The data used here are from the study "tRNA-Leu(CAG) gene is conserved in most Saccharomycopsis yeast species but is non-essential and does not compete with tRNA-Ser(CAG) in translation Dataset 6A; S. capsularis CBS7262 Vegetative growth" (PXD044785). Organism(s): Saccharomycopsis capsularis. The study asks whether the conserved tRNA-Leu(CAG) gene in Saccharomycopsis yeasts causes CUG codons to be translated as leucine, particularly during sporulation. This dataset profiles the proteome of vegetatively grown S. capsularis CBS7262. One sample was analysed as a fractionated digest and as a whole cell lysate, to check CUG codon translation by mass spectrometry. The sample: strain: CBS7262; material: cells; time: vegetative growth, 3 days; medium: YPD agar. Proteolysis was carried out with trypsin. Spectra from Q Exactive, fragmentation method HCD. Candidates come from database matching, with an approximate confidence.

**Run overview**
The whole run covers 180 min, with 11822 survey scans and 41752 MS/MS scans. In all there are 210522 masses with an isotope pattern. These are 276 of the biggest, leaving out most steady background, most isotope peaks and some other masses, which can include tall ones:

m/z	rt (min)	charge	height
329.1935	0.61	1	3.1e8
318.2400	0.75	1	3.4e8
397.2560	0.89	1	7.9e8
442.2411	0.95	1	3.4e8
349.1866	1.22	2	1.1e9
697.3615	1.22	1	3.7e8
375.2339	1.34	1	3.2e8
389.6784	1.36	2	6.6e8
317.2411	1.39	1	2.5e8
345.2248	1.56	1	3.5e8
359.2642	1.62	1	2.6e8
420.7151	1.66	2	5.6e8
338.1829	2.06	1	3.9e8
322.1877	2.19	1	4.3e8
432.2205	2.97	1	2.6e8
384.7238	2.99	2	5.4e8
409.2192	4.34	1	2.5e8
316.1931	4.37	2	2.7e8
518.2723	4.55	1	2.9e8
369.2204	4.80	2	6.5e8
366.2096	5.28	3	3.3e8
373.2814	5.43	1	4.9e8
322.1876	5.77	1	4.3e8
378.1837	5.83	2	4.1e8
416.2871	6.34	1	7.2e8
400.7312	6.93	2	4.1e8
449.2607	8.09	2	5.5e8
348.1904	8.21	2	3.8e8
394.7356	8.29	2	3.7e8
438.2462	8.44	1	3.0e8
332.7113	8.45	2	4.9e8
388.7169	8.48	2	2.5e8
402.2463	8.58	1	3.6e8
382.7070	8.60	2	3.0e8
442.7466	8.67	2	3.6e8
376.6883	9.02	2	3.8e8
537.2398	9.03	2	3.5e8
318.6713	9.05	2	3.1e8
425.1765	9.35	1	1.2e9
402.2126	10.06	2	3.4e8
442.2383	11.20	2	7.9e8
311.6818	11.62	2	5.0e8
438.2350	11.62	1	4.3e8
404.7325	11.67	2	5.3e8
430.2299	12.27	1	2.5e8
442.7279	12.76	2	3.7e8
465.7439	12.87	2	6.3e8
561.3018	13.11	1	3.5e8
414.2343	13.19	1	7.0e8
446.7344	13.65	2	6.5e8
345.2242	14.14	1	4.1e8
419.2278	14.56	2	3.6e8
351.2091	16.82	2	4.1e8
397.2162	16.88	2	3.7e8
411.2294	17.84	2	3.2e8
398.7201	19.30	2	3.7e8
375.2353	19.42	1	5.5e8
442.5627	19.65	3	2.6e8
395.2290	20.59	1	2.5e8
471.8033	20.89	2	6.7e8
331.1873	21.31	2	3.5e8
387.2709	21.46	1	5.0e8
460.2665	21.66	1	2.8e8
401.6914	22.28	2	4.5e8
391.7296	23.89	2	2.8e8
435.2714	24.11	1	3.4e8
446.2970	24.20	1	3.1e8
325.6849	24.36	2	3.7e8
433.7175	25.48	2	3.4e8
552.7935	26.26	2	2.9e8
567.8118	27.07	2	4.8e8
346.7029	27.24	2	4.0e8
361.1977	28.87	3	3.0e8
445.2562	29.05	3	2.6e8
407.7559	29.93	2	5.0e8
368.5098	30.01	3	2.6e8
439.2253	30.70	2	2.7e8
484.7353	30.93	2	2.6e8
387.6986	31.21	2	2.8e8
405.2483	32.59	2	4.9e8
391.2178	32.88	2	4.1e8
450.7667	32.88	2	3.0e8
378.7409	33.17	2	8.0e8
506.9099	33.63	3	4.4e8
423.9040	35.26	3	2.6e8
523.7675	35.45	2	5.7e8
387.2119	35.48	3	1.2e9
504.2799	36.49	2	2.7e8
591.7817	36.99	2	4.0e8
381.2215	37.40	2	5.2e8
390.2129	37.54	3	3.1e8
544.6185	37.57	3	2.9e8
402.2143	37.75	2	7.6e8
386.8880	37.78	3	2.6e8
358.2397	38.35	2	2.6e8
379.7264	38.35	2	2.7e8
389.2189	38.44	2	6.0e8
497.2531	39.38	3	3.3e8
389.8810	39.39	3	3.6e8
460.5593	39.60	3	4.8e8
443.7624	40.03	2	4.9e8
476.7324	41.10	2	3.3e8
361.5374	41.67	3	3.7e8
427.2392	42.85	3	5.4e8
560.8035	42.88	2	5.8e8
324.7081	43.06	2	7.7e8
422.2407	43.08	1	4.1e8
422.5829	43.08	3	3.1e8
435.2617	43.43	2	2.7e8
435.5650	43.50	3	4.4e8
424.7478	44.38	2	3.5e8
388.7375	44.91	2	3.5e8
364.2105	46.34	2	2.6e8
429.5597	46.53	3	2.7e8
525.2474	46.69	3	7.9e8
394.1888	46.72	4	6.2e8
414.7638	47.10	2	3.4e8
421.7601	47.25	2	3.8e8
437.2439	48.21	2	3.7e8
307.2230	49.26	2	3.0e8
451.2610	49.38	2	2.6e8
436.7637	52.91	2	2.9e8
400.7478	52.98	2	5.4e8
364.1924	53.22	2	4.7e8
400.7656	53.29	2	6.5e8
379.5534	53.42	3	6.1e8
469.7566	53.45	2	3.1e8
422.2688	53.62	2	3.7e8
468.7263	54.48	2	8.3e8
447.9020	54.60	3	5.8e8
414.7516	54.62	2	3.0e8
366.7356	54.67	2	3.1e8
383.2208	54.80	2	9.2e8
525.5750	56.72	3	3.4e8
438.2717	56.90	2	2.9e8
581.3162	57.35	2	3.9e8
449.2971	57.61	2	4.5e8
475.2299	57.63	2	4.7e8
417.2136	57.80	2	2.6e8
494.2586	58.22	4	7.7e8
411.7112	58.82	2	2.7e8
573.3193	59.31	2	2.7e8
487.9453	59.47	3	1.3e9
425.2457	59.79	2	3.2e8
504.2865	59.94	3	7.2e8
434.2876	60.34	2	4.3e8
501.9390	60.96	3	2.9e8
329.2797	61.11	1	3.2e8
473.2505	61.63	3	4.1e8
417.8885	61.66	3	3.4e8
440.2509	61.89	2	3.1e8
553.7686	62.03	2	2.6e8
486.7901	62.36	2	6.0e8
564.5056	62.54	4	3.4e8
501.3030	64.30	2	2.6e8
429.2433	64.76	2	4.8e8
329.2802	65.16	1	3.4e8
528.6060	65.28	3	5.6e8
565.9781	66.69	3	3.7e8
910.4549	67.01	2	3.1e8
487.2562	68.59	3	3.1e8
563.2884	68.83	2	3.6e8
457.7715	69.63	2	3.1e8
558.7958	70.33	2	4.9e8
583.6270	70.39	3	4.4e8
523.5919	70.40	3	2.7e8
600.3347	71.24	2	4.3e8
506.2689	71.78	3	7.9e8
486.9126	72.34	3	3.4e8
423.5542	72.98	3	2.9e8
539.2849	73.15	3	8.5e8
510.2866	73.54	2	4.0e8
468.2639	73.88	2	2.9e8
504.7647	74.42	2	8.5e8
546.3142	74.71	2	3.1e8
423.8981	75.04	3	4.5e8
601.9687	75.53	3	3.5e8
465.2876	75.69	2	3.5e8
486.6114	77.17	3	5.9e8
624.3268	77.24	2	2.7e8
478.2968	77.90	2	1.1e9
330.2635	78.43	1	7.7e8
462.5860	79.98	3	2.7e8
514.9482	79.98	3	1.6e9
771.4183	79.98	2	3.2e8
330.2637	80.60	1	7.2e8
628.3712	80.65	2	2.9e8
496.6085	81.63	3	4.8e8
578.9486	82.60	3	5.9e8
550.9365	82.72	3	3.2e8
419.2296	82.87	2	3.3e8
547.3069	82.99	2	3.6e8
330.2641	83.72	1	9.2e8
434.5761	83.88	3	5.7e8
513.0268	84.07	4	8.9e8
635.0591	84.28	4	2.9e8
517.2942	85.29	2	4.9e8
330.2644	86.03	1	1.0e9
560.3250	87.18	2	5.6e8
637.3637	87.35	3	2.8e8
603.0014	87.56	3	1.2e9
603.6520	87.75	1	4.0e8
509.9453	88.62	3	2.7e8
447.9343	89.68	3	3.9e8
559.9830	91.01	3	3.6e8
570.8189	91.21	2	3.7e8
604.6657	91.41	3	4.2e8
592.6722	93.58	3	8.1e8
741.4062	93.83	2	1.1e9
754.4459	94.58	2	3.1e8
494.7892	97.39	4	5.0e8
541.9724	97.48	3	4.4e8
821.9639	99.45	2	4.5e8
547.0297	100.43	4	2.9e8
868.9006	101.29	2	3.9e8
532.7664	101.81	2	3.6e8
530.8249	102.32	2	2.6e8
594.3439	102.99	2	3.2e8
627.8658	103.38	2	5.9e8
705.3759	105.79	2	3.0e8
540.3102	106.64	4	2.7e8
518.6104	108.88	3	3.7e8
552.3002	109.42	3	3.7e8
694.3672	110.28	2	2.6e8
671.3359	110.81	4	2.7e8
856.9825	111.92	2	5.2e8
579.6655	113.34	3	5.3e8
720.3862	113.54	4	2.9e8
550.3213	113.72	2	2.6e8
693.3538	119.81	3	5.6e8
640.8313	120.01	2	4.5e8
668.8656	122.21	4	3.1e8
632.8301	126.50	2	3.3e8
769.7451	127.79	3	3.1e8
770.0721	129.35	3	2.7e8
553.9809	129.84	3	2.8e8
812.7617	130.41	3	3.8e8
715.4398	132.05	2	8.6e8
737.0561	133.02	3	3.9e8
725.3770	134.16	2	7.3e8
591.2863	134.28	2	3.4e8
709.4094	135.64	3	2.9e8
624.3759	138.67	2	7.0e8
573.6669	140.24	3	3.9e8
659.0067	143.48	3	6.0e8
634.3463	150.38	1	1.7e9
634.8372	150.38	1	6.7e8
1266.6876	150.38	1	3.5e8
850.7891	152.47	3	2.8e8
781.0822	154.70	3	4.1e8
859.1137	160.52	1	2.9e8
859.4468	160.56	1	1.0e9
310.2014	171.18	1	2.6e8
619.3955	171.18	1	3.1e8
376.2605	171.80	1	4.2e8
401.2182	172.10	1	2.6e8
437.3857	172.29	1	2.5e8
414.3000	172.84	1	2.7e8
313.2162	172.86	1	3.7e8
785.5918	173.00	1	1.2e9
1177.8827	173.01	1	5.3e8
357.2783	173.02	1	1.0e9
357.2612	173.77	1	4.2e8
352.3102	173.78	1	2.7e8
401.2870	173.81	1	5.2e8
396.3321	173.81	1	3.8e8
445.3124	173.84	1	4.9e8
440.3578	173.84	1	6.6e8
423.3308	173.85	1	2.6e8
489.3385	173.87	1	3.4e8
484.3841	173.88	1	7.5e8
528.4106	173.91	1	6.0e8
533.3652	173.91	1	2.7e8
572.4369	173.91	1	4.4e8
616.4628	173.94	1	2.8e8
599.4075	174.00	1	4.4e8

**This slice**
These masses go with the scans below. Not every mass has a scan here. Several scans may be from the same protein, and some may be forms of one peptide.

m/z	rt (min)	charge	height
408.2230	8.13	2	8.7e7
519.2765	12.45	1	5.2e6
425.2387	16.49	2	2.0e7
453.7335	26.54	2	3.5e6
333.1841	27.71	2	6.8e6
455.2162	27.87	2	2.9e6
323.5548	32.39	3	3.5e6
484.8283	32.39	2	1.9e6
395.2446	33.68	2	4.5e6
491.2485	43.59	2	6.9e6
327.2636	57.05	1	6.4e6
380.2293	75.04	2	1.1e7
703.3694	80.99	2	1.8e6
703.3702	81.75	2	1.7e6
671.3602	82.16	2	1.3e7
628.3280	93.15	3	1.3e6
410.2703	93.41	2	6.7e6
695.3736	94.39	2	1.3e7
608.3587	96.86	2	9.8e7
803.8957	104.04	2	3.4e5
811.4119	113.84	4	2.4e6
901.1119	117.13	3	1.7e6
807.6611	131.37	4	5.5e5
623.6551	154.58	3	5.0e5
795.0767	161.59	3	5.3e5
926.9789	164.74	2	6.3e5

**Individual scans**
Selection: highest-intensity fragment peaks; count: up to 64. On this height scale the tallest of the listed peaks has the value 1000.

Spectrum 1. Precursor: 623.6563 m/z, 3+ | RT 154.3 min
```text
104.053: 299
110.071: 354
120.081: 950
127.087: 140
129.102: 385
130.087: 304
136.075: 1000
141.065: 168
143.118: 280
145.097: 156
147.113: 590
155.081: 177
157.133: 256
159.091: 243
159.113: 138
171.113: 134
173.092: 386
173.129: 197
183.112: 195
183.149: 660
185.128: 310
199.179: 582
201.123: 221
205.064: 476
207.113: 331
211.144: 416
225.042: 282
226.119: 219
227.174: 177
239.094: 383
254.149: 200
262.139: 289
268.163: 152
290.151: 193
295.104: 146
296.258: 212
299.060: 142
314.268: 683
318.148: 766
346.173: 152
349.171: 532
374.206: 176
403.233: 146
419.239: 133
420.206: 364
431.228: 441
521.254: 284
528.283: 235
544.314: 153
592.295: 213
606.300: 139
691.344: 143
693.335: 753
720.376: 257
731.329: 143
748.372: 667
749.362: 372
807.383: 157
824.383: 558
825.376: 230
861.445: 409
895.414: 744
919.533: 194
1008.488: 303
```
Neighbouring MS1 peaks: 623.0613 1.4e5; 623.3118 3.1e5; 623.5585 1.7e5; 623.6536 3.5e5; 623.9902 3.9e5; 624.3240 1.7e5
Labelled peaks: 104.053 = imm. M | 129.102 = y1-H2O | 130.087 = y1-NH3 | 136.075 = imm. Y | 141.065 = b2-CH4SO | 147.113 = y1 | 205.064 = b2 | 254.149 = b3-CH4SO | 262.139 = y2 | 268.163 = internal GLP | 290.151 = a3 | 318.148 = b3 | 374.206 = internal PIY | 431.228 = internal PIYG | 528.283 = b5 | 544.314 = internal PIYGI | 691.344 = b6 | 720.376 = a7 | 748.372 = b7 | 824.383 = y8 | 861.445 = b8 | 895.414 = y9 | 1008.488 = y10
Proposed peptide: M(+15.99)GLPIYGIIAM(+15.99)TATAADK (confidence 0.99)
Source protein: Fatty acid synthase subunit alpha (DASC09_027220, A0AAV5QKT0, Saccharomycopsis crataegensis)

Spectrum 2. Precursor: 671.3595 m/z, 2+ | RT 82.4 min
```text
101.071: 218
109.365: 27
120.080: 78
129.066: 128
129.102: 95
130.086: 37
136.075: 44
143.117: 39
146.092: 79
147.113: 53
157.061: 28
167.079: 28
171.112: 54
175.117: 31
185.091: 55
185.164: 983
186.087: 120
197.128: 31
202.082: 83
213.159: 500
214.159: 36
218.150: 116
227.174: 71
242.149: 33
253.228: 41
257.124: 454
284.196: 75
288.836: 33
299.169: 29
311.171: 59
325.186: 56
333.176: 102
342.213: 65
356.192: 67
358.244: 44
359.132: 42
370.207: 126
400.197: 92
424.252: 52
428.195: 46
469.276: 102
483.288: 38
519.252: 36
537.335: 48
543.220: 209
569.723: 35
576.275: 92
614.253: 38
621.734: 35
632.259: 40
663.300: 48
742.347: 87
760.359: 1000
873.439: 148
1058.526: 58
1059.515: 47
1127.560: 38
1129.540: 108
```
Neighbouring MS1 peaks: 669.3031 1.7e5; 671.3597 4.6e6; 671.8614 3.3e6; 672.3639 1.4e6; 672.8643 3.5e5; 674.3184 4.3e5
Labelled peaks: 101.071 = imm. Q | 129.066 = internal AG | 129.102 = y1-H2O | 130.086 = y1-NH3 | 143.117 = internal VA-CO | 147.113 = y1 | 171.112 = internal VA | 185.091 = internal PS | 185.164 = a2 | 186.087 = internal GQ | 213.159 = b2 | 218.150 = y2 | 242.149 = internal QI | 257.124 = internal AGQ | 284.196 = b3 | 299.169 = internal GQI | 333.176 = y3 | 356.192 = internal VAGQ | 359.132 = internal GWD | 370.207 = internal AGQI | 428.195 = internal PSGW | 469.276 = b5 | 519.252 = y4 | 543.220 = internal PSGWD | 576.275 = y5 | 614.253 = internal PSGWDA | 663.300 = y6 | 742.347 = y7-H2O | 760.359 = y7 | 873.439 = y8 | 1058.526 = y10
Proposed peptide: LVAGQIPSGWDAK (confidence 0.99)
Source protein: Fatty acid synthase subunit alpha (DASC09_027220, A0AAV5QKT0, Saccharomycopsis crataegensis)

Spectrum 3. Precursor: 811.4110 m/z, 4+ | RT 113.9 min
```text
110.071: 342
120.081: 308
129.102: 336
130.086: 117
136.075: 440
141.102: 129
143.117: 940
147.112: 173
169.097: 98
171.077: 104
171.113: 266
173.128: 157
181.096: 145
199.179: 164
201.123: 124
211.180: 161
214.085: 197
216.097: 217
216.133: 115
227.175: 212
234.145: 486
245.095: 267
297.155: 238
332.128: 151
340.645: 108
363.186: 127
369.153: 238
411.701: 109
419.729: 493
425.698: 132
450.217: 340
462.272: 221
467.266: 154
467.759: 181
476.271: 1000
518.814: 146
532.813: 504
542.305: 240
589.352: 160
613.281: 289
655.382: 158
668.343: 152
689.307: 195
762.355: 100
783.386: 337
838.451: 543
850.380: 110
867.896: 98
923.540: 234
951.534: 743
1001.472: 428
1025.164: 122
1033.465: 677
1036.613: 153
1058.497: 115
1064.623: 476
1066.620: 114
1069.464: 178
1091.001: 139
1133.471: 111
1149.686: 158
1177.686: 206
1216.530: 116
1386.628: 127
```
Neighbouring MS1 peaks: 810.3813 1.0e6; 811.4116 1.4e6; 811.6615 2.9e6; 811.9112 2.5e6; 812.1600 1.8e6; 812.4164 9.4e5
Labelled peaks: 110.071 = imm. H | 120.081 = imm. F | 129.102 = y1-H2O | 130.086 = y1-NH3 | 136.075 = imm. Y | 141.102 = internal PA-CO | 143.117 = a2 | 147.112 = y1 | 169.097 = internal PA | 171.113 = b2 | 199.179 = internal LL-CO | 216.097 = internal NT | 216.133 = y2-H2O | 227.175 = internal LL | 234.145 = y2 | 245.095 = internal PM(+15.99) | 297.155 = internal PAQ | 332.128 = internal PM(+15.99)S | 363.186 = y3 | 419.729 = b8++ | 450.217 = y4 | 467.266 = b9-H2O++ | 467.759 = b9-NH3++ | 476.271 = b9++ | 532.813 = b10++ | 542.305 = b5 | 589.352 = b11++ | 613.281 = y5 | 689.307 = y19+++ | 762.355 = y14++ | 783.386 = y7 | 838.451 = b8 | 867.896 = y16++ | 923.540 = a9 | 951.534 = b9 | 1001.472 = y19-CH4SO++ | 1033.465 = y19++ | 1064.623 = b10 | 1069.464 = y10 | 1216.530 = y11
Proposed peptide: GINTRPAQLLLPM(+15.99)SPNHGLFGNDGLYSESK (confidence 0.99)
Source protein: Fatty acid synthase subunit alpha (DASC09_027220, A0AAV5QKT0, Saccharomycopsis crataegensis)

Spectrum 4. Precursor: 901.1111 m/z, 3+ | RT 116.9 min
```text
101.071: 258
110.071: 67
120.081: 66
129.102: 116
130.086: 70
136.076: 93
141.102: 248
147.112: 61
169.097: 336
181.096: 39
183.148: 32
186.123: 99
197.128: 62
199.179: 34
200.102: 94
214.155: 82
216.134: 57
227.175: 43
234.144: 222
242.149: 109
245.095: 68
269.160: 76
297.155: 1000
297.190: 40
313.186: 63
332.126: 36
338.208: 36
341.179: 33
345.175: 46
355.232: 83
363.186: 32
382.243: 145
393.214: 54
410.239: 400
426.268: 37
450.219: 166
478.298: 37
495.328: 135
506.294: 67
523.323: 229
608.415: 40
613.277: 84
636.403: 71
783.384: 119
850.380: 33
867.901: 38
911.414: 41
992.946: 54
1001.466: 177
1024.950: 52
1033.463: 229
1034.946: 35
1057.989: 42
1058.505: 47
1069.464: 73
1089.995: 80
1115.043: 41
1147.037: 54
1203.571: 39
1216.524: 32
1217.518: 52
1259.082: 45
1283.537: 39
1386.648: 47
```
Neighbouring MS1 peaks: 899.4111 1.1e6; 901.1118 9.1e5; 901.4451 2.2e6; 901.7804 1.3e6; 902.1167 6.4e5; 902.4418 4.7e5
Relative to scan 3, this peptide measures about 541.30 Da lighter. Recurring here: scan 3's y3, y4, y5, y7, y10, y11, y16++ and y19++. Shifted by that mass: that scan's b8 to 297.155 (b3 here), b9 to 410.239 (b4 here), b10 to 523.323 (b5 here).
Labelled peaks: 101.071 = imm. Q | 110.071 = imm. H | 120.081 = imm. F | 129.102 = y1-H2O | 130.086 = y1-NH3 | 136.076 = imm. Y | 141.102 = a2 | 147.112 = y1 | 169.097 = b2 | 199.179 = internal LL-CO | 200.102 = internal AQ | 214.155 = internal QL-CO | 216.134 = y2-H2O | 227.175 = internal LL | 234.144 = y2 | 242.149 = internal QL | 245.095 = internal PM(+15.99) | 269.160 = a3 | 297.155 = b3 | 313.186 = internal AQL | 332.126 = internal PM(+15.99)S | 345.175 = y3-H2O | 355.232 = internal QLL | 363.186 = y3 | 382.243 = a4 | 393.214 = b4-NH3 | 410.239 = b4 | 426.268 = internal AQLL | 450.219 = y4 | 495.328 = a5 | 506.294 = b5-NH3 | 523.323 = b5 | 613.277 = y5 | 636.403 = b6 | 783.384 = y7 | 867.901 = y16++ | 911.414 = y17++ | 1001.466 = y19-CH4SO++ | 1024.950 = y19-NH3++ | 1033.463 = y19++ | 1069.464 = y10 | 1089.995 = y20++ | 1216.524 = y11 | 1386.648 = y13
Proposed peptide: PAQLLLPM(+15.99)SPNHGLFGNDGLYSESK (confidence 0.90) / PAQLLLP(+15.99)MSPNHGLFGNDGLYSESK (confidence 0.10)
Too few site-determining ions to place the modification firmly.
Source protein: Fatty acid synthase subunit alpha (DASC09_027220, A0AAV5QKT0, Saccharomycopsis crataegensis)

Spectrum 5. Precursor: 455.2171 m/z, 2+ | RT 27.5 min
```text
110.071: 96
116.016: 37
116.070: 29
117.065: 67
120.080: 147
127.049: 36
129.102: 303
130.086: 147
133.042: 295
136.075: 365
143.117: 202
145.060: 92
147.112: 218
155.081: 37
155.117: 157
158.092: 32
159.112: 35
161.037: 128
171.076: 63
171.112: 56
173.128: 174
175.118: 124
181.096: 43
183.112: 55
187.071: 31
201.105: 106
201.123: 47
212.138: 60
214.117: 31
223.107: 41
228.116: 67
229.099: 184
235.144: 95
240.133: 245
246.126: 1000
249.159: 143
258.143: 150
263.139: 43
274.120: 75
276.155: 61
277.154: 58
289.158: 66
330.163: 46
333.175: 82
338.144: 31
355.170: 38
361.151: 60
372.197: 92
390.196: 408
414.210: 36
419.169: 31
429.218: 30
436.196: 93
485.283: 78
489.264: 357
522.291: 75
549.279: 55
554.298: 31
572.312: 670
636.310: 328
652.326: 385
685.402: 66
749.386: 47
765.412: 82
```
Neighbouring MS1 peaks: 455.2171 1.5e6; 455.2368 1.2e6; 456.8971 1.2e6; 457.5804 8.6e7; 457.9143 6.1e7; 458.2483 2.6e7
Labelled peaks: 133.042 = a1 | 158.092 = y1-NH3 | 175.118 = y1 | 246.126 = a2 | 274.120 = b2 | 289.158 = y2 | 361.151 = b3 | 372.197 = y3-CH4SO | 419.169 = y3-NH3 | 436.196 = y3 | 485.283 = y4-CH4SO | 549.279 = y4 | 572.312 = y5-CH4SO | 636.310 = y5 | 749.386 = y6
Proposed peptide: C(+57.02)ISIM(+15.99)NR (confidence 0.99)
Source protein: Fatty acid synthase subunit alpha (DASC09_027220, A0AAV5QKT0, Saccharomycopsis crataegensis)

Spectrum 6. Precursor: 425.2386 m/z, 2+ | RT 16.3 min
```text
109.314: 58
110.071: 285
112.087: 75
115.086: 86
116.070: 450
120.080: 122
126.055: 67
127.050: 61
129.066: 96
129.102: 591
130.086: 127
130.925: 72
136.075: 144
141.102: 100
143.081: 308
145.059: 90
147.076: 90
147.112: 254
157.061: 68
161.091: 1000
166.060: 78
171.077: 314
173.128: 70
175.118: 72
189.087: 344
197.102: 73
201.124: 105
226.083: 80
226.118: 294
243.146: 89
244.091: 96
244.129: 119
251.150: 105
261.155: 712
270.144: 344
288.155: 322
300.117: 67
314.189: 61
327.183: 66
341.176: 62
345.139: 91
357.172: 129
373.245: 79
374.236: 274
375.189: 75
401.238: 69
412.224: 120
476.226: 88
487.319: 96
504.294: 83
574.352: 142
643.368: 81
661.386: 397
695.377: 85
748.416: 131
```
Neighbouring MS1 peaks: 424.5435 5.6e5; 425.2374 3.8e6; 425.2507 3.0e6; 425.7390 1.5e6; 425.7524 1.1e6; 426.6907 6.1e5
Labelled peaks: 129.102 = y1-H2O | 130.086 = y1-NH3 | 147.112 = y1 | 161.091 = a2 | 171.077 = b2-H2O | 173.128 = internal SL-CO | 189.087 = b2 | 201.124 = internal SL | 243.146 = y2-H2O | 244.129 = y2-NH3 | 261.155 = y2 | 270.144 = internal SSL-H2O | 288.155 = internal SSL | 345.139 = b4-H2O | 374.236 = y3 | 375.189 = internal SSSL | 401.238 = internal SSLI | 476.226 = b5 | 487.319 = y4 | 574.352 = y5 | 643.368 = y6-H2O | 661.386 = y6 | 748.416 = y7
Proposed peptide: TSSSLINK (confidence 0.99)
Source protein: Fatty acid synthase subunit alpha (DASC09_027220, A0AAV5QKT0, Saccharomycopsis crataegensis)

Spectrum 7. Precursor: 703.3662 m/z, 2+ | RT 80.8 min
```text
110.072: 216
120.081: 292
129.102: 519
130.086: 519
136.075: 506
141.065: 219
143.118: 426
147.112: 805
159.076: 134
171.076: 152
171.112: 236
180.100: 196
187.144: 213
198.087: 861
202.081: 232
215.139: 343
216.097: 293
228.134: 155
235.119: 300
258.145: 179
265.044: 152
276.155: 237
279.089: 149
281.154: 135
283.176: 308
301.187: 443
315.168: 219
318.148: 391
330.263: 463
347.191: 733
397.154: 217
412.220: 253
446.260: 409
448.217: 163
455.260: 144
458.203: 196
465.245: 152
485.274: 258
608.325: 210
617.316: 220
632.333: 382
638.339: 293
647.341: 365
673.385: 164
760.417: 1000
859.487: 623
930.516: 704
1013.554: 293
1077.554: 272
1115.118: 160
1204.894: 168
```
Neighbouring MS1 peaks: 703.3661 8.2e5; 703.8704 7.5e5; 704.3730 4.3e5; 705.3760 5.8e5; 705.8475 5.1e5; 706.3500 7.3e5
Labelled peaks: 129.102 = y1-H2O | 130.086 = y1-NH3 | 141.065 = b2-H2O | 143.118 = internal GL-CO | 147.112 = y1 | 159.076 = b2 | 171.112 = internal GL | 198.087 = b3-H2O | 202.081 = internal SN | 216.097 = b3 | 228.134 = internal NI | 258.145 = y2-H2O | 276.155 = y2 | 318.148 = internal GLM(+15.99) | 347.191 = y3 | 412.220 = b5-CH4SO | 446.260 = y4 | 458.203 = b5-H2O | 673.385 = y6 | 760.417 = y7 | 859.487 = y8 | 930.516 = y9 | 1013.554 = y10-CH4SO | 1077.554 = y10
Proposed peptide: GTGLM(+15.99)AVSNIVAEK (confidence 0.90)
Source protein: Fatty acid synthase subunit alpha (DASC09_027220, A0AAV5QKT0, Saccharomycopsis crataegensis)

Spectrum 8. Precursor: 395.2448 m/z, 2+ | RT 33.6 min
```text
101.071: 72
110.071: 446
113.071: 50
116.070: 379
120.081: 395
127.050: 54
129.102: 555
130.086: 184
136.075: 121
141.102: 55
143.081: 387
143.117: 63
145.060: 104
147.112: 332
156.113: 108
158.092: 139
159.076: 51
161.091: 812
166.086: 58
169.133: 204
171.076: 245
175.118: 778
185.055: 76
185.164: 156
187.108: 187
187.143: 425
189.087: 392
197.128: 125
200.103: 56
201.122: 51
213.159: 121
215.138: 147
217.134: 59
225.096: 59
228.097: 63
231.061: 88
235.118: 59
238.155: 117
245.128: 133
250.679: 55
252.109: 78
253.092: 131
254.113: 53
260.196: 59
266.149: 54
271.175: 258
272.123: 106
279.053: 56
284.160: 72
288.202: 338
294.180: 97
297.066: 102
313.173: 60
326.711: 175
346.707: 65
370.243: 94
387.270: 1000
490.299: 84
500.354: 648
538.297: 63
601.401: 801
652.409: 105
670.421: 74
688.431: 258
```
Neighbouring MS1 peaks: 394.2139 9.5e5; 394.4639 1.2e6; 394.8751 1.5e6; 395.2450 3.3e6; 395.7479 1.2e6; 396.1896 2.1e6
Labelled peaks: 158.092 = y1-NH3 | 161.091 = a2 | 171.076 = b2-H2O | 175.118 = y1 | 185.164 = internal IV-CO | 187.143 = internal TI-CO | 189.087 = b2 | 197.128 = internal TI-H2O | 213.159 = internal IV | 215.138 = internal TI | 250.679 = y4++ | 271.175 = y2-NH3 | 272.123 = b3-H2O | 288.202 = y2 | 370.243 = y3-NH3 | 387.270 = y3 | 500.354 = y4 | 601.401 = y5 | 670.421 = y6-H2O | 688.431 = y6
Proposed peptide: TSTIVLR (confidence 0.99)
Source protein: CCT-theta (DASC09_011280, A0AAV5QGB9, Saccharomycopsis crataegensis)

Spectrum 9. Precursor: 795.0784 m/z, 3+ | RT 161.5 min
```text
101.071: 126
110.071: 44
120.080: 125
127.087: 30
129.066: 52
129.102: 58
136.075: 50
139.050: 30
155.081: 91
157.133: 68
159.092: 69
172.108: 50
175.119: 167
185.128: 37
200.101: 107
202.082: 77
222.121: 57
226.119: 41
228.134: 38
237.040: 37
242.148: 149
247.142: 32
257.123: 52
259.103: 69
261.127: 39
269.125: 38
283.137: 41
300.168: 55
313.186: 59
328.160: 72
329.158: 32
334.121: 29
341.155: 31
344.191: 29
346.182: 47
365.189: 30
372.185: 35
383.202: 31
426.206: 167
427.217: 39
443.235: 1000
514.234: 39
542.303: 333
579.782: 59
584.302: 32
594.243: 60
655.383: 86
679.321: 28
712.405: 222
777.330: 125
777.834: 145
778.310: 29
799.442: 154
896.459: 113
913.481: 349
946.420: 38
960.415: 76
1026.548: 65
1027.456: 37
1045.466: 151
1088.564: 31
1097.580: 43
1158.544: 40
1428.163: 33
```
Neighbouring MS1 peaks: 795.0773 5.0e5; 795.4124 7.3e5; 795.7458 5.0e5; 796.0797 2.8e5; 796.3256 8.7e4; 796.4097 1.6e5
Labelled peaks: 101.071 = a2 | 129.066 = b2 | 159.092 = imm. W | 172.108 = a3 | 175.119 = y1 | 200.101 = b3 | 222.121 = y4++ | 257.123 = b4 | 269.125 = internal PGN | 300.168 = a5 | 313.186 = internal LQA | 328.160 = b5 | 329.158 = y3-NH3 | 346.182 = y3 | 426.206 = y4-NH3 | 443.235 = y4 | 514.234 = b6
Proposed peptide: GAAGAWMLDGVLQALN(+0.98)SGIIPGNR isolated at M+1 (confidence 0.45) / GAAGAWMLDGVLQ(+0.98)ALNSGIIPGNR isolated at M+1 (confidence 0.25) / GAAGAWMLDGVLQALNSGIIPGNR isolated at M+2 (confidence 0.05)
The extra dalton could be deamidation or an isotope peak.
Source protein: Fatty acid synthase subunit alpha (DASC09_027220, A0AAV5QKT0, Saccharomycopsis crataegensis), if the peptide is right

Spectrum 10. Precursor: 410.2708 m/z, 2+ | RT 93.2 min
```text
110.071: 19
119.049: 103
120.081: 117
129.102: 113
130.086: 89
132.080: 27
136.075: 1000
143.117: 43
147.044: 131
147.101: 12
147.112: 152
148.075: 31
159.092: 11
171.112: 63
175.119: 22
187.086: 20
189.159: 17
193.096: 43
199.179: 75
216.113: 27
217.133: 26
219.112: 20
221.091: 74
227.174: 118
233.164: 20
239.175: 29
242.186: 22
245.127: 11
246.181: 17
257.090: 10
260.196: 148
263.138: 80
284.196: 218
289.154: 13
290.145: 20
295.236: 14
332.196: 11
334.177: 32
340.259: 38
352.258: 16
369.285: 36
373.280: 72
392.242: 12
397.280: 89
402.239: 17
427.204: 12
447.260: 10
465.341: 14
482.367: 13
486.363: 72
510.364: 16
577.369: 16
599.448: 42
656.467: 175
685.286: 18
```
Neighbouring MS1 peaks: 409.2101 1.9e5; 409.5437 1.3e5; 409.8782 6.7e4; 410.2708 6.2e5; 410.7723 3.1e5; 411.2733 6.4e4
Labelled peaks: 129.102 = y1-H2O | 130.086 = y1-NH3 | 136.075 = imm. Y | 143.117 = internal GI-CO | 147.112 = y1 | 171.112 = internal GI | 193.096 = a2 | 199.179 = internal IL-CO | 221.091 = b2 | 227.174 = internal IL | 242.186 = y2-H2O | 260.196 = y2 | 284.196 = internal GIL | 334.177 = b3 | 340.259 = internal ILL | 373.280 = y3 | 397.280 = internal GILL | 447.260 = b4 | 486.363 = y4 | 599.448 = y5 | 656.467 = y6
Proposed peptide: YGILLLK (confidence 0.99)
Source protein: CCT-theta (DASC09_011280, A0AAV5QGB9, Saccharomycopsis crataegensis)

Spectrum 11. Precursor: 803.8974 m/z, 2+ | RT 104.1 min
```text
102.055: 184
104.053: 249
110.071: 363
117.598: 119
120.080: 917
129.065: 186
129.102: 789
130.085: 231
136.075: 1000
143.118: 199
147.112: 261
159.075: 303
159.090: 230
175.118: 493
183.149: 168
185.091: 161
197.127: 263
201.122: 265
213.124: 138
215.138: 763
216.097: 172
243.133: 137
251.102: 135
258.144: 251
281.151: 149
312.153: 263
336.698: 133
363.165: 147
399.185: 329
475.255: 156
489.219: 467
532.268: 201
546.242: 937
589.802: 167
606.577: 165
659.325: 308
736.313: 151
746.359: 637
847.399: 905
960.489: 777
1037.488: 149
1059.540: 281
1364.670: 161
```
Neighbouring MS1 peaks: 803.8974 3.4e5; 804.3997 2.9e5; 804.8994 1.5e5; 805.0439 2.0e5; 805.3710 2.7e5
Labelled peaks: 102.055 = a1 | 104.053 = imm. M | 159.075 = internal AS | 175.118 = y1 | 201.122 = internal SI | 215.138 = a2 | 243.133 = b2 | 258.144 = internal SIG | 489.219 = y4 | 546.242 = y5 | 659.325 = y6 | 746.359 = y7 | 847.399 = y8 | 960.489 = y9 | 1364.670 = y13
Proposed peptide: EIASM(+15.99)VLTSIGPC(+57.02)GR (confidence 0.99)
Source protein: CCT-theta (DASC09_011280, A0AAV5QGB9, Saccharomycopsis crataegensis)

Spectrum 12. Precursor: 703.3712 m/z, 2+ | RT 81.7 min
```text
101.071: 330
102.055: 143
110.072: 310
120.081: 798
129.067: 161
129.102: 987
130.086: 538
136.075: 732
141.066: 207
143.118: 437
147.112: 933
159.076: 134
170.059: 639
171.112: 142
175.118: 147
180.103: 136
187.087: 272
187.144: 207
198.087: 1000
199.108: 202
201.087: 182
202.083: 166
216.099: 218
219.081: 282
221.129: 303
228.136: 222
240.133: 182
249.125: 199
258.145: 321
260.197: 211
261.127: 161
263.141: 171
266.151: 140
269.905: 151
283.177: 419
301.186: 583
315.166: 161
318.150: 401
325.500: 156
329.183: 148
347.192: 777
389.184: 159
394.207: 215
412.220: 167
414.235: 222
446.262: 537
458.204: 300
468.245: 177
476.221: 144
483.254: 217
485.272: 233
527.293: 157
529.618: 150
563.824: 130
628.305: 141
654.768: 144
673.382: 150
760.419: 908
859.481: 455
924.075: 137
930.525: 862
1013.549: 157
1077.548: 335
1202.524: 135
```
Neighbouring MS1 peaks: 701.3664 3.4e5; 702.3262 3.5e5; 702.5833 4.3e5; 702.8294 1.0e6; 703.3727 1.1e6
The same precursor as scan 7. Recurring here: scan 7's y1, y3, y4, y6, y7, y8, y9 and y10.
Labelled peaks: 102.055 = imm. E | 129.102 = y1-H2O | 130.086 = y1-NH3 | 141.066 = b2-H2O | 143.118 = internal GL-CO | 147.112 = y1 | 159.076 = b2 | 171.112 = internal GL | 198.087 = b3-H2O | 201.087 = internal AE | 202.083 = internal SN | 216.099 = b3 | 219.081 = internal M(+15.99)A | 228.136 = internal NI | 258.145 = y2-H2O | 261.127 = internal LM(+15.99) | 301.186 = a4 | 315.166 = internal SNI | 318.150 = internal GLM(+15.99) | 329.183 = b4 | 347.192 = y3 | 389.184 = internal GLM(+15.99)A | 412.220 = b5-CH4SO | 414.235 = internal VSNI | 446.262 = y4 | 458.204 = b5-H2O | 476.221 = b5 | 483.254 = b6-CH4SO | 628.305 = b7-H2O | 673.382 = y6 | 760.419 = y7 | 859.481 = y8 | 930.525 = y9 | 1077.548 = y10
Proposed peptide: GTGLM(+15.99)AVSNIVAEK (confidence 0.99)
Source protein: Fatty acid synthase subunit alpha (DASC09_027220, A0AAV5QKT0, Saccharomycopsis crataegensis)

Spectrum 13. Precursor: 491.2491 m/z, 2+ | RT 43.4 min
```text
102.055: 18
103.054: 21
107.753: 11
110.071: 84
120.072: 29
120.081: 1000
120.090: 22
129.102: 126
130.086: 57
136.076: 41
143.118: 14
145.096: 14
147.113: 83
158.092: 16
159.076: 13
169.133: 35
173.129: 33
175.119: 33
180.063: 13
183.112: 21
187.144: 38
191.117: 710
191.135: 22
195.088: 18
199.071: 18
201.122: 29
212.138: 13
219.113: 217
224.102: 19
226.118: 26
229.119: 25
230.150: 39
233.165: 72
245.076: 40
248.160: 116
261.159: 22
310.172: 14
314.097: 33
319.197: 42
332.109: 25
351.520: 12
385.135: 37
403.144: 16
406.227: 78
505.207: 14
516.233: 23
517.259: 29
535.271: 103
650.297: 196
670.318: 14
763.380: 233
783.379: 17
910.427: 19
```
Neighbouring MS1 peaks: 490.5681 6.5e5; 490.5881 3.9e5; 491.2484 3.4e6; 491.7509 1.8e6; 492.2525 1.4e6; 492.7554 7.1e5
Labelled peaks: 102.055 = imm. E | 120.081 = imm. F | 129.102 = y1-H2O | 130.086 = y1-NH3 | 147.113 = y1 | 159.076 = internal SA | 191.117 = a2 | 201.122 = internal LD-CO | 219.113 = b2 | 229.119 = internal LD | 230.150 = y2-H2O | 233.165 = internal FL-CO | 245.076 = internal DE | 248.160 = y2 | 261.159 = internal FL | 314.097 = internal DES-H2O | 319.197 = y3 | 332.109 = internal DES | 403.144 = internal DESA | 406.227 = y4 | 517.259 = y5-H2O | 535.271 = y5 | 650.297 = y6 | 763.380 = y7
Proposed peptide: AFLDESATK (confidence 0.99)
Source protein: Fatty acid synthase subunit alpha (DASC09_027220, A0AAV5QKT0, Saccharomycopsis crataegensis)

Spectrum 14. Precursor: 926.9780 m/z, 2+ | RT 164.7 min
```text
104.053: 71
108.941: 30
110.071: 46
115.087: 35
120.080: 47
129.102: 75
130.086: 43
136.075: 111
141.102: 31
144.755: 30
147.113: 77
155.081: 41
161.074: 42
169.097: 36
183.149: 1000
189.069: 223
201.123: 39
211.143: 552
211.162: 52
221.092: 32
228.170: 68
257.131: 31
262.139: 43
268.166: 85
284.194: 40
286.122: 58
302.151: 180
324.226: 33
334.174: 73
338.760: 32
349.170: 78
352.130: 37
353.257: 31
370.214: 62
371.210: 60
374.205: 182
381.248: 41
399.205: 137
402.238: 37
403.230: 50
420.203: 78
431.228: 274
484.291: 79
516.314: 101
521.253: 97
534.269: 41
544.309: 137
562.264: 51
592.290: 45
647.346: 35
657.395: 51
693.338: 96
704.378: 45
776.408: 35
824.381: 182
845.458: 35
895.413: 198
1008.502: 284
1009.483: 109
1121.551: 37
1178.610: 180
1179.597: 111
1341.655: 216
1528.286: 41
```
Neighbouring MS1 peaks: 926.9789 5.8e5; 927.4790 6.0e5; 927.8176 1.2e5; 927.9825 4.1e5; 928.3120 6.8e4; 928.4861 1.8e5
Relative to scan 1, this peptide measures about 16.01 Da lighter. Shared peaks include scan 1's y1, y2, y8, y9 and y10. Shifted by that mass: scan 1's b3 to 302.151, b8 to 845.458.
Labelled peaks: 104.053 = imm. M | 129.102 = y1-H2O | 130.086 = y1-NH3 | 136.075 = imm. Y | 147.113 = y1 | 161.074 = a2 | 189.069 = b2 | 262.139 = y2 | 268.166 = internal GLP | 284.194 = internal GII | 302.151 = b3 | 324.226 = internal LPI | 334.174 = internal IYG | 371.210 = a4 | 374.205 = internal PIY | 381.248 = internal GLPI | 399.205 = b4 | 431.228 = internal PIYG | 544.309 = internal PIYGI | 657.395 = internal PIYGII | 776.408 = y15++ | 824.381 = y8 | 845.458 = b8 | 895.413 = y9 | 1008.502 = y10 | 1178.610 = y12 | 1341.655 = y13
Proposed peptide: MGLPIYGIIAM(+15.99)TATAADK (confidence 0.99)
Source protein: Fatty acid synthase subunit alpha (DASC09_027220, A0AAV5QKT0, Saccharomycopsis crataegensis)

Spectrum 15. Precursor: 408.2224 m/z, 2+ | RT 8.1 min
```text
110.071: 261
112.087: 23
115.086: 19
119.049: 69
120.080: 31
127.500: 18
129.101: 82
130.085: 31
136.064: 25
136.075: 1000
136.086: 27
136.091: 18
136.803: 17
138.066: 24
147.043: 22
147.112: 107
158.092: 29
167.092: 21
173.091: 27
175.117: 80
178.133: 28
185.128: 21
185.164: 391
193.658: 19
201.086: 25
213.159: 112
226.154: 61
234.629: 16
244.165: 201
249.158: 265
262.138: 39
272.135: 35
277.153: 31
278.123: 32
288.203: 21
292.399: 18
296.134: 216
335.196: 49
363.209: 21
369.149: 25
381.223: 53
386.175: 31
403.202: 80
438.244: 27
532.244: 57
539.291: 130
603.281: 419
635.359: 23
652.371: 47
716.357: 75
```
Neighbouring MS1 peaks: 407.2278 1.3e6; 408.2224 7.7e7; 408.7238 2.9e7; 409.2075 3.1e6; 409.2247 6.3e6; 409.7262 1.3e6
Labelled peaks: 110.071 = imm. H | 129.101 = y1-H2O | 130.085 = y1-NH3 | 136.075 = imm. Y | 147.112 = y1 | 226.154 = y2-H2O | 244.165 = y2 | 249.158 = a2 | 277.153 = b2 | 278.123 = internal TGH-H2O | 296.134 = internal TGH | 363.209 = y3-H2O | 381.223 = y3 | 438.244 = y4 | 539.291 = y5 | 652.371 = y6
Proposed peptide: YLTGHPK (confidence 0.99)
Source protein: Fatty acid synthase subunit alpha (DASC09_027220, A0AAV5QKT0, Saccharomycopsis crataegensis)

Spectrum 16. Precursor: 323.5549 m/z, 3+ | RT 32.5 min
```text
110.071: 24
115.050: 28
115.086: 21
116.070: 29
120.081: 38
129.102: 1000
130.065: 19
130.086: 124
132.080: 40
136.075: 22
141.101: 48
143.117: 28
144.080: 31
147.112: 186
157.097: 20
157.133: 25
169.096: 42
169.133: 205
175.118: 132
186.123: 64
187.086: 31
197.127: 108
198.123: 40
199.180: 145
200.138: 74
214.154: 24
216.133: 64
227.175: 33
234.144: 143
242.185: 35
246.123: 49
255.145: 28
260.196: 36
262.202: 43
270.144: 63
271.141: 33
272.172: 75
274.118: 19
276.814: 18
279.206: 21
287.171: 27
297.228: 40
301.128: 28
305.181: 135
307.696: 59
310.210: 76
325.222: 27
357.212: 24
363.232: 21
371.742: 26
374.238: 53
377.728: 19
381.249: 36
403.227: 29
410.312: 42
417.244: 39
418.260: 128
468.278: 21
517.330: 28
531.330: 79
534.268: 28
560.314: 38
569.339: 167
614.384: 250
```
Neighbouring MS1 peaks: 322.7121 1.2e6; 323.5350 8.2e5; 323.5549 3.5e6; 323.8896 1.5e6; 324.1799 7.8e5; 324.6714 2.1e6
Labelled peaks: 129.102 = y1-H2O | 130.086 = y1-NH3 | 147.112 = y1 | 169.133 = b3-H2O++ | 199.180 = a2 | 216.133 = y2-H2O | 227.175 = b2 | 234.144 = y2 | 287.171 = y3-H2O | 305.181 = y3 | 307.696 = y6++ | 310.210 = internal PVL | 325.222 = internal KPV | 363.232 = y7-NH3++ | 371.742 = y7++ | 381.249 = internal PVLA | 418.260 = y4 | 468.278 = internal PVLAS | 517.330 = y5 | 614.384 = y6
Proposed peptide: IIKPVLASK (confidence 0.99)
Source protein: CCT-theta (DASC09_011280, A0AAV5QGB9, Saccharomycopsis crataegensis)

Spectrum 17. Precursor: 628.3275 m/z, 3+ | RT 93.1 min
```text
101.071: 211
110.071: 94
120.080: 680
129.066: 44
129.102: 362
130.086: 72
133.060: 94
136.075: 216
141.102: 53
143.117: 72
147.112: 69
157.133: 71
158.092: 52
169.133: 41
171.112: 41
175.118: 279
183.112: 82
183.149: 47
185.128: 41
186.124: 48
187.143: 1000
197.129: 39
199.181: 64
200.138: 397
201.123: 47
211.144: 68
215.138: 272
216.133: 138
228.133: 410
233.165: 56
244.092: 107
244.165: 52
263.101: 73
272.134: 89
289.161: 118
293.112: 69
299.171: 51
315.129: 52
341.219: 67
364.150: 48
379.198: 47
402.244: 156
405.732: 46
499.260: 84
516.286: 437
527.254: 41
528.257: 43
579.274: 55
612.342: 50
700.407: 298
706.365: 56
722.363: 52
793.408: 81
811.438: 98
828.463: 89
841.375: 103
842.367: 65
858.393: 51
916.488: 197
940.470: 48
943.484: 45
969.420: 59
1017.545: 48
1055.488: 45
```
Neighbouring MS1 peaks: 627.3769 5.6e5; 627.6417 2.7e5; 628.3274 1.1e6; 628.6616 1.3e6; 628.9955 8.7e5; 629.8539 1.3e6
Labelled peaks: 101.071 = imm. Q | 120.080 = imm. F | 136.075 = imm. Y | 157.133 = internal AL-CO | 158.092 = y1-NH3 | 175.118 = y1 | 183.112 = internal LS-H2O | 185.128 = internal AL | 187.143 = a2 | 197.129 = b2-H2O | 200.138 = internal LN-CO | 201.123 = internal LS | 215.138 = b2 | 216.133 = internal SK | 228.133 = internal LN | 244.092 = internal DQ | 263.101 = internal FD | 272.134 = y2-NH3 | 289.161 = y2 | 293.112 = internal YE | 299.171 = internal ALN | 315.129 = internal DQA | 341.219 = internal LNI | 364.150 = internal YEA | 379.198 = internal SKY | 402.244 = y3 | 499.260 = y4-NH3 | 516.286 = y4 | 528.257 = b9++ | 612.342 = y5-NH3 | 700.407 = y6 | 722.363 = b6 | 793.408 = b7 | 811.438 = y7-NH3 | 828.463 = y7 | 940.470 = b8 | 943.484 = y8 | 1055.488 = b9
Proposed peptide: TLSKYEAFDQALNINR (confidence 0.99)
Source protein: Fatty acid synthase subunit alpha (DASC09_027220, A0AAV5QKT0, Saccharomycopsis crataegensis)

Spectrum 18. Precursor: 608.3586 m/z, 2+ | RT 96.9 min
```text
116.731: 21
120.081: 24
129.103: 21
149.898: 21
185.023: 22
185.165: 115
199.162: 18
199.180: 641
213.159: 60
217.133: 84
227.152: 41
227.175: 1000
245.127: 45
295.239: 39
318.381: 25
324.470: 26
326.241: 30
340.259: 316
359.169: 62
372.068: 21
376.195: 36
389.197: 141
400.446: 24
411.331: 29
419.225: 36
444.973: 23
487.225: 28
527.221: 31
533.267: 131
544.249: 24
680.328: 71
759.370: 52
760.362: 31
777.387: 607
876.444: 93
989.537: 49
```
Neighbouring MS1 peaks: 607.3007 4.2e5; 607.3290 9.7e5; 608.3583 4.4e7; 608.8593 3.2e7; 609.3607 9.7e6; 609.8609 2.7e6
Labelled peaks: 120.081 = imm. F | 129.103 = y1-H2O | 185.165 = internal LV-CO | 199.180 = a2 | 213.159 = internal LV | 217.133 = internal PF-CO | 227.175 = b2 | 245.127 = internal PF | 326.241 = internal ILV | 340.259 = b3 | 359.169 = internal PFN | 389.197 = y7++ | 419.225 = y4 | 487.225 = internal PFNQ | 533.267 = y5 | 544.249 = internal PFNQG | 680.328 = y6 | 759.370 = y7-H2O | 760.362 = y7-NH3 | 777.387 = y7 | 989.537 = y9
Proposed peptide: LILVPFNQGSK (confidence 0.99)
Source protein: Fatty acid synthase subunit alpha (DASC09_027220, A0AAV5QKT0, Saccharomycopsis crataegensis)

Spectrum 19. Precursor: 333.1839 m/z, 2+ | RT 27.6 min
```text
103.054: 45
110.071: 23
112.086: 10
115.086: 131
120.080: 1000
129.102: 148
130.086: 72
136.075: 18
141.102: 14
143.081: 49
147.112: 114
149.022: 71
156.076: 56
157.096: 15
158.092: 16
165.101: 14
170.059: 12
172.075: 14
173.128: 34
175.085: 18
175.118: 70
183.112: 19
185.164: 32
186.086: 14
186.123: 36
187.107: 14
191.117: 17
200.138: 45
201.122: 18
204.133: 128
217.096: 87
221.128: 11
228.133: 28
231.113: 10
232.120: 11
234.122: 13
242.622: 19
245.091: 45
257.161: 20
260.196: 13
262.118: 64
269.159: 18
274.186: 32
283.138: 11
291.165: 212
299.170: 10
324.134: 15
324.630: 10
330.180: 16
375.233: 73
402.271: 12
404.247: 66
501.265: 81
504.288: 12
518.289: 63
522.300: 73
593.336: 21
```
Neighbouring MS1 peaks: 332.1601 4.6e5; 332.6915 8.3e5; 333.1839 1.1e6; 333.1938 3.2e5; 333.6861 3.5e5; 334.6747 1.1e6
Labelled peaks: none
Proposed peptide: no reliable match

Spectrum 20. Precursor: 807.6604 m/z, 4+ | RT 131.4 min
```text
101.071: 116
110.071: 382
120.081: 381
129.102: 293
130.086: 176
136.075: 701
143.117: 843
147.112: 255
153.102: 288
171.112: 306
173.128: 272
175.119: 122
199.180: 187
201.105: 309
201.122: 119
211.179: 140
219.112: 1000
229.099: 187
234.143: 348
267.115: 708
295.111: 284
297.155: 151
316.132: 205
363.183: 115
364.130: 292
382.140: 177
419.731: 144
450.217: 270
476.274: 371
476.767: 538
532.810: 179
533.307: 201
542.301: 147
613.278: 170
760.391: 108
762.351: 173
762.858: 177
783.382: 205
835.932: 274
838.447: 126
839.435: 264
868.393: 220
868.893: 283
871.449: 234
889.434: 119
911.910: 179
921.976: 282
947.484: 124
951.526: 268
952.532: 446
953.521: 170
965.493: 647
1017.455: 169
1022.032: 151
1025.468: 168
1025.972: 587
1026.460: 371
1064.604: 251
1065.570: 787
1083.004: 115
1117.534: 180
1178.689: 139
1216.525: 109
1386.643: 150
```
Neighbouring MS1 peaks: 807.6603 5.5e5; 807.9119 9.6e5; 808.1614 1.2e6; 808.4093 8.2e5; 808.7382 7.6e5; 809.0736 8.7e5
Relative to scan 3, the neutral mass is about 15.00 Da lighter. The peaks in common include that scan's y1, y2, y3, y4, y5, y7, y11 and y14++.
Labelled peaks: 101.071 = imm. Q | 110.071 = imm. H | 120.081 = imm. F | 129.102 = y1-H2O | 130.086 = y1-NH3 | 136.075 = imm. Y | 143.117 = a2 | 147.112 = y1 | 153.102 = b2-H2O | 171.112 = b2 | 201.105 = internal PM-CO | 229.099 = internal PM | 234.143 = y2 | 297.155 = internal PAQ | 316.132 = internal PMS | 363.183 = y3 | 419.731 = b8++ | 450.217 = y4 | 476.274 = b9++ | 532.810 = b10++ | 542.301 = b5 | 613.278 = y5 | 762.351 = y14++ | 762.858 = y14++ 13C | 783.382 = y7 | 838.447 = b8 | 868.393 = y16++ | 868.893 = y16++ 13C | 911.910 = y17++ | 951.526 = b9 | 1017.455 = y19-NH3++ | 1064.604 = b10 | 1216.525 = y11 | 1386.643 = y13
Proposed peptide: GINTRPAQLLLPMSPN(+0.98)HGLFGNDGLYSESK (confidence 0.90)
Source protein: Fatty acid synthase subunit alpha (DASC09_027220, A0AAV5QKT0, Saccharomycopsis crataegensis)

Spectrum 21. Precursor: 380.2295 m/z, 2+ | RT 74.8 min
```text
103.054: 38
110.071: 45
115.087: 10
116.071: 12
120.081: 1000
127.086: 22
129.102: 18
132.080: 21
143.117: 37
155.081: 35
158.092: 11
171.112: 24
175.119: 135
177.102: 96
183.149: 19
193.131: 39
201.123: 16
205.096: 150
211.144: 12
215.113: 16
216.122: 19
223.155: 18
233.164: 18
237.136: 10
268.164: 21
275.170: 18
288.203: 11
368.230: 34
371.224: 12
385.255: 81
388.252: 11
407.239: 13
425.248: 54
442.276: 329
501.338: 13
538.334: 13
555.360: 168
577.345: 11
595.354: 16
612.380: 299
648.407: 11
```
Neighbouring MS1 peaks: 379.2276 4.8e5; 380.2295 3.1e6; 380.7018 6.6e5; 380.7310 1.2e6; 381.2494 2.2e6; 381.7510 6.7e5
Labelled peaks: 120.081 = imm. F | 127.086 = internal GP-CO | 143.117 = internal GL-CO | 155.081 = internal GP | 158.092 = y1-NH3 | 171.112 = internal GL | 175.119 = y1 | 177.102 = a2 | 183.149 = internal PL-CO | 205.096 = b2 | 211.144 = internal PL | 268.164 = internal LGP | 288.203 = y2 | 368.230 = y3-NH3 | 371.224 = p-H2O++ | 385.255 = y3 | 425.248 = y4-NH3 | 442.276 = y4 | 538.334 = y5-NH3 | 555.360 = y5 | 595.354 = y6-NH3 | 612.380 = y6
Proposed peptide: FGLGPLR (confidence 0.99)
Source protein: Fatty acid synthase subunit alpha (DASC09_027220, A0AAV5QKT0, Saccharomycopsis crataegensis)

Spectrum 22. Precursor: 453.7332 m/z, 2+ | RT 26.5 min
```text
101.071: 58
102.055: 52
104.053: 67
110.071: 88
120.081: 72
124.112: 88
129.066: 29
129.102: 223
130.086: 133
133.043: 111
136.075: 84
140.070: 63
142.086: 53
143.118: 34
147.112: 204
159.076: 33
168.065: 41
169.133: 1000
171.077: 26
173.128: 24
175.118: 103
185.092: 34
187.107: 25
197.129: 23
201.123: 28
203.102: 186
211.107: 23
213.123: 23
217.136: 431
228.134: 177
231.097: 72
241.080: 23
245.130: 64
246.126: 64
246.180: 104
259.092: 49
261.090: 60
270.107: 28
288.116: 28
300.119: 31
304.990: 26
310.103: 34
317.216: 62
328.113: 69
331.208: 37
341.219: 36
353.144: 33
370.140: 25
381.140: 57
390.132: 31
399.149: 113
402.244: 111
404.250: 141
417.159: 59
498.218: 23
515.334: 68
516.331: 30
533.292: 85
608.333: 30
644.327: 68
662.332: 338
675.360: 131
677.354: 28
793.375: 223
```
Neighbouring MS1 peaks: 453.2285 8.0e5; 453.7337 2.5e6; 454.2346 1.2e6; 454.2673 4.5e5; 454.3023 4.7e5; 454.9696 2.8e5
Labelled peaks: 102.055 = imm. E | 104.053 = imm. M | 129.102 = y1-H2O | 130.086 = y1-NH3 | 147.112 = y1 | 217.136 = a2 | 245.130 = b2 | 246.180 = y2 | 270.107 = internal ESA-H2O | 288.116 = internal ESA | 317.216 = y3 | 390.132 = internal MEE | 404.250 = y4 | 417.159 = internal EESA | 533.292 = y5 | 644.327 = y6-H2O | 662.332 = y6 | 793.375 = y7
Proposed peptide: LMEESAVK (confidence 0.99)
Source protein: Fatty acid synthase subunit alpha (DASC09_027220, A0AAV5QKT0, Saccharomycopsis crataegensis)

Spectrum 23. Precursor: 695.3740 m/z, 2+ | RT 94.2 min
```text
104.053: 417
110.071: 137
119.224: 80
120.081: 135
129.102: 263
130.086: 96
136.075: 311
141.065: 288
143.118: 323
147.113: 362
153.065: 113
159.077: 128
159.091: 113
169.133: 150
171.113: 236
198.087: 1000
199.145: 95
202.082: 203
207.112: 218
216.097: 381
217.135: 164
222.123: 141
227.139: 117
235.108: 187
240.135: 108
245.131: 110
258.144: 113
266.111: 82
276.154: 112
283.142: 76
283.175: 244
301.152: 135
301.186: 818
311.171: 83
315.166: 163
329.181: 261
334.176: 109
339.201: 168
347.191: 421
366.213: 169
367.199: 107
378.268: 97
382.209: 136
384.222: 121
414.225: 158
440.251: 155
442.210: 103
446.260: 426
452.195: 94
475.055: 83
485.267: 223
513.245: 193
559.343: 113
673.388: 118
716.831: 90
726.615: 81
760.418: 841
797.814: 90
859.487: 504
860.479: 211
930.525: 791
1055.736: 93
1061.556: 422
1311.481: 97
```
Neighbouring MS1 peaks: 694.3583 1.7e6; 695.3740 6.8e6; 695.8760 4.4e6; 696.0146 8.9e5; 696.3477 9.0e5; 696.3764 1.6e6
Compared with scan 7, this peptide measures about 15.98 Da lighter. The peaks in common include that scan's y1, y2, y3, y4, y6, y7, y8 and y9. Moved by the same mass: scan 7's y10 to 1061.556.
Labelled peaks: 104.053 = imm. M | 129.102 = y1-H2O | 130.086 = y1-NH3 | 141.065 = b2-H2O | 143.118 = internal GL-CO | 147.113 = y1 | 159.077 = b2 | 171.113 = internal GL | 198.087 = b3-H2O | 202.082 = internal SN | 216.097 = b3 | 217.135 = internal LM-CO | 245.131 = internal LM | 258.144 = y2-H2O | 276.154 = y2 | 301.152 = internal VSN | 301.186 = a4 | 311.171 = b4-H2O | 315.166 = internal SNI | 329.181 = b4 | 347.191 = y3 | 442.210 = b5-H2O | 446.260 = y4 | 513.245 = b6-H2O | 559.343 = y5 | 673.388 = y6 | 760.418 = y7 | 859.487 = y8 | 930.525 = y9 | 1061.556 = y10
Proposed peptide: GTGLMAVSNIVAEK (confidence 0.99)
Source protein: Fatty acid synthase subunit alpha (DASC09_027220, A0AAV5QKT0, Saccharomycopsis crataegensis)

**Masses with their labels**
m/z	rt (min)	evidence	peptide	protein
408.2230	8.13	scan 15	YLTGHPK	Fatty acid synthase subunit alpha (A0AAV5QKT0)
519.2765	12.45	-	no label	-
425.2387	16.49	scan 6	TSSSLINK	Fatty acid synthase subunit alpha (A0AAV5QKT0)
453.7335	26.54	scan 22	LMEESAVK	Fatty acid synthase subunit alpha (A0AAV5QKT0)
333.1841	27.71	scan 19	no label	-
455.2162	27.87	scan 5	C(+57.02)ISIM(+15.99)NR	Fatty acid synthase subunit alpha (A0AAV5QKT0)
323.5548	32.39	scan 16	IIKPVLASK	CCT-theta (A0AAV5QGB9)
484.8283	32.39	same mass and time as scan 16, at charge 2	IIKPVLASK	CCT-theta (A0AAV5QGB9)
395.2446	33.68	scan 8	TSTIVLR	CCT-theta (A0AAV5QGB9)
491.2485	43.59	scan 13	AFLDESATK	Fatty acid synthase subunit alpha (A0AAV5QKT0)
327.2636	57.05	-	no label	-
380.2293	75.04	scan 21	FGLGPLR	Fatty acid synthase subunit alpha (A0AAV5QKT0)
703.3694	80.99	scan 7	GTGLM(+15.99)AVSNIVAEK	Fatty acid synthase subunit alpha (A0AAV5QKT0)
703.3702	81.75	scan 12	GTGLM(+15.99)AVSNIVAEK	Fatty acid synthase subunit alpha (A0AAV5QKT0)
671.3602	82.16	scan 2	LVAGQIPSGWDAK	Fatty acid synthase subunit alpha (A0AAV5QKT0)
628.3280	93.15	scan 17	TLSKYEAFDQALNINR	Fatty acid synthase subunit alpha (A0AAV5QKT0)
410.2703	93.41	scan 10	YGILLLK	CCT-theta (A0AAV5QGB9)
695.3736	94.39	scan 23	GTGLMAVSNIVAEK	Fatty acid synthase subunit alpha (A0AAV5QKT0)
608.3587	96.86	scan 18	LILVPFNQGSK	Fatty acid synthase subunit alpha (A0AAV5QKT0)
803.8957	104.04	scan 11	EIASM(+15.99)VLTSIGPC(+57.02)GR	CCT-theta (A0AAV5QGB9)
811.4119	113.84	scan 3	GINTRPAQLLLPM(+15.99)SPNHGLFGNDGLYSESK	Fatty acid synthase subunit alpha (A0AAV5QKT0)
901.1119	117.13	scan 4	PAQLLLPM(+15.99)SPNHGLFGNDGLYSESK (site uncertain)	Fatty acid synthase subunit alpha (A0AAV5QKT0)
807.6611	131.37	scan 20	GINTRPAQLLLPMSPN(+0.98)HGLFGNDGLYSESK	Fatty acid synthase subunit alpha (A0AAV5QKT0)
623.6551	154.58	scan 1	M(+15.99)GLPIYGIIAM(+15.99)TATAADK	Fatty acid synthase subunit alpha (A0AAV5QKT0)
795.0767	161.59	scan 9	GAAGAWMLDGVLQALN(+0.98)SGIIPGNR isolated at M+1 (only a guess)	Fatty acid synthase subunit alpha (A0AAV5QKT0), if the peptide is right
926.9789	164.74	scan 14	MGLPIYGIIAM(+15.99)TATAADK	Fatty acid synthase subunit alpha (A0AAV5QKT0)

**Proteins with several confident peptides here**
- Scans 1, 2, 3, 4, 5, 6, 7, 12, 13, 14, 15, 17, 18, 20, 21, 22 and 23: 13 peptides of Fatty acid synthase subunit alpha (DASC09_027220, A0AAV5QKT0, Saccharomycopsis crataegensis). These scans cover residues 60-75, 248-254, 407-414, 468-476, 615-621, 872-882, 949-978, 1009-1022, 1082-1089, 1310-1322, 1522-1539 and 1696-1702 of its 1995 residues. Scan 9 may belong here too.
- Scans 8, 10, 11 and 16: 4 peptides of CCT-theta (DASC09_011280, A0AAV5QGB9, Saccharomycopsis crataegensis). These scans cover residues 37-51, 163-171, 320-326 and 384-390 of its 564 residues.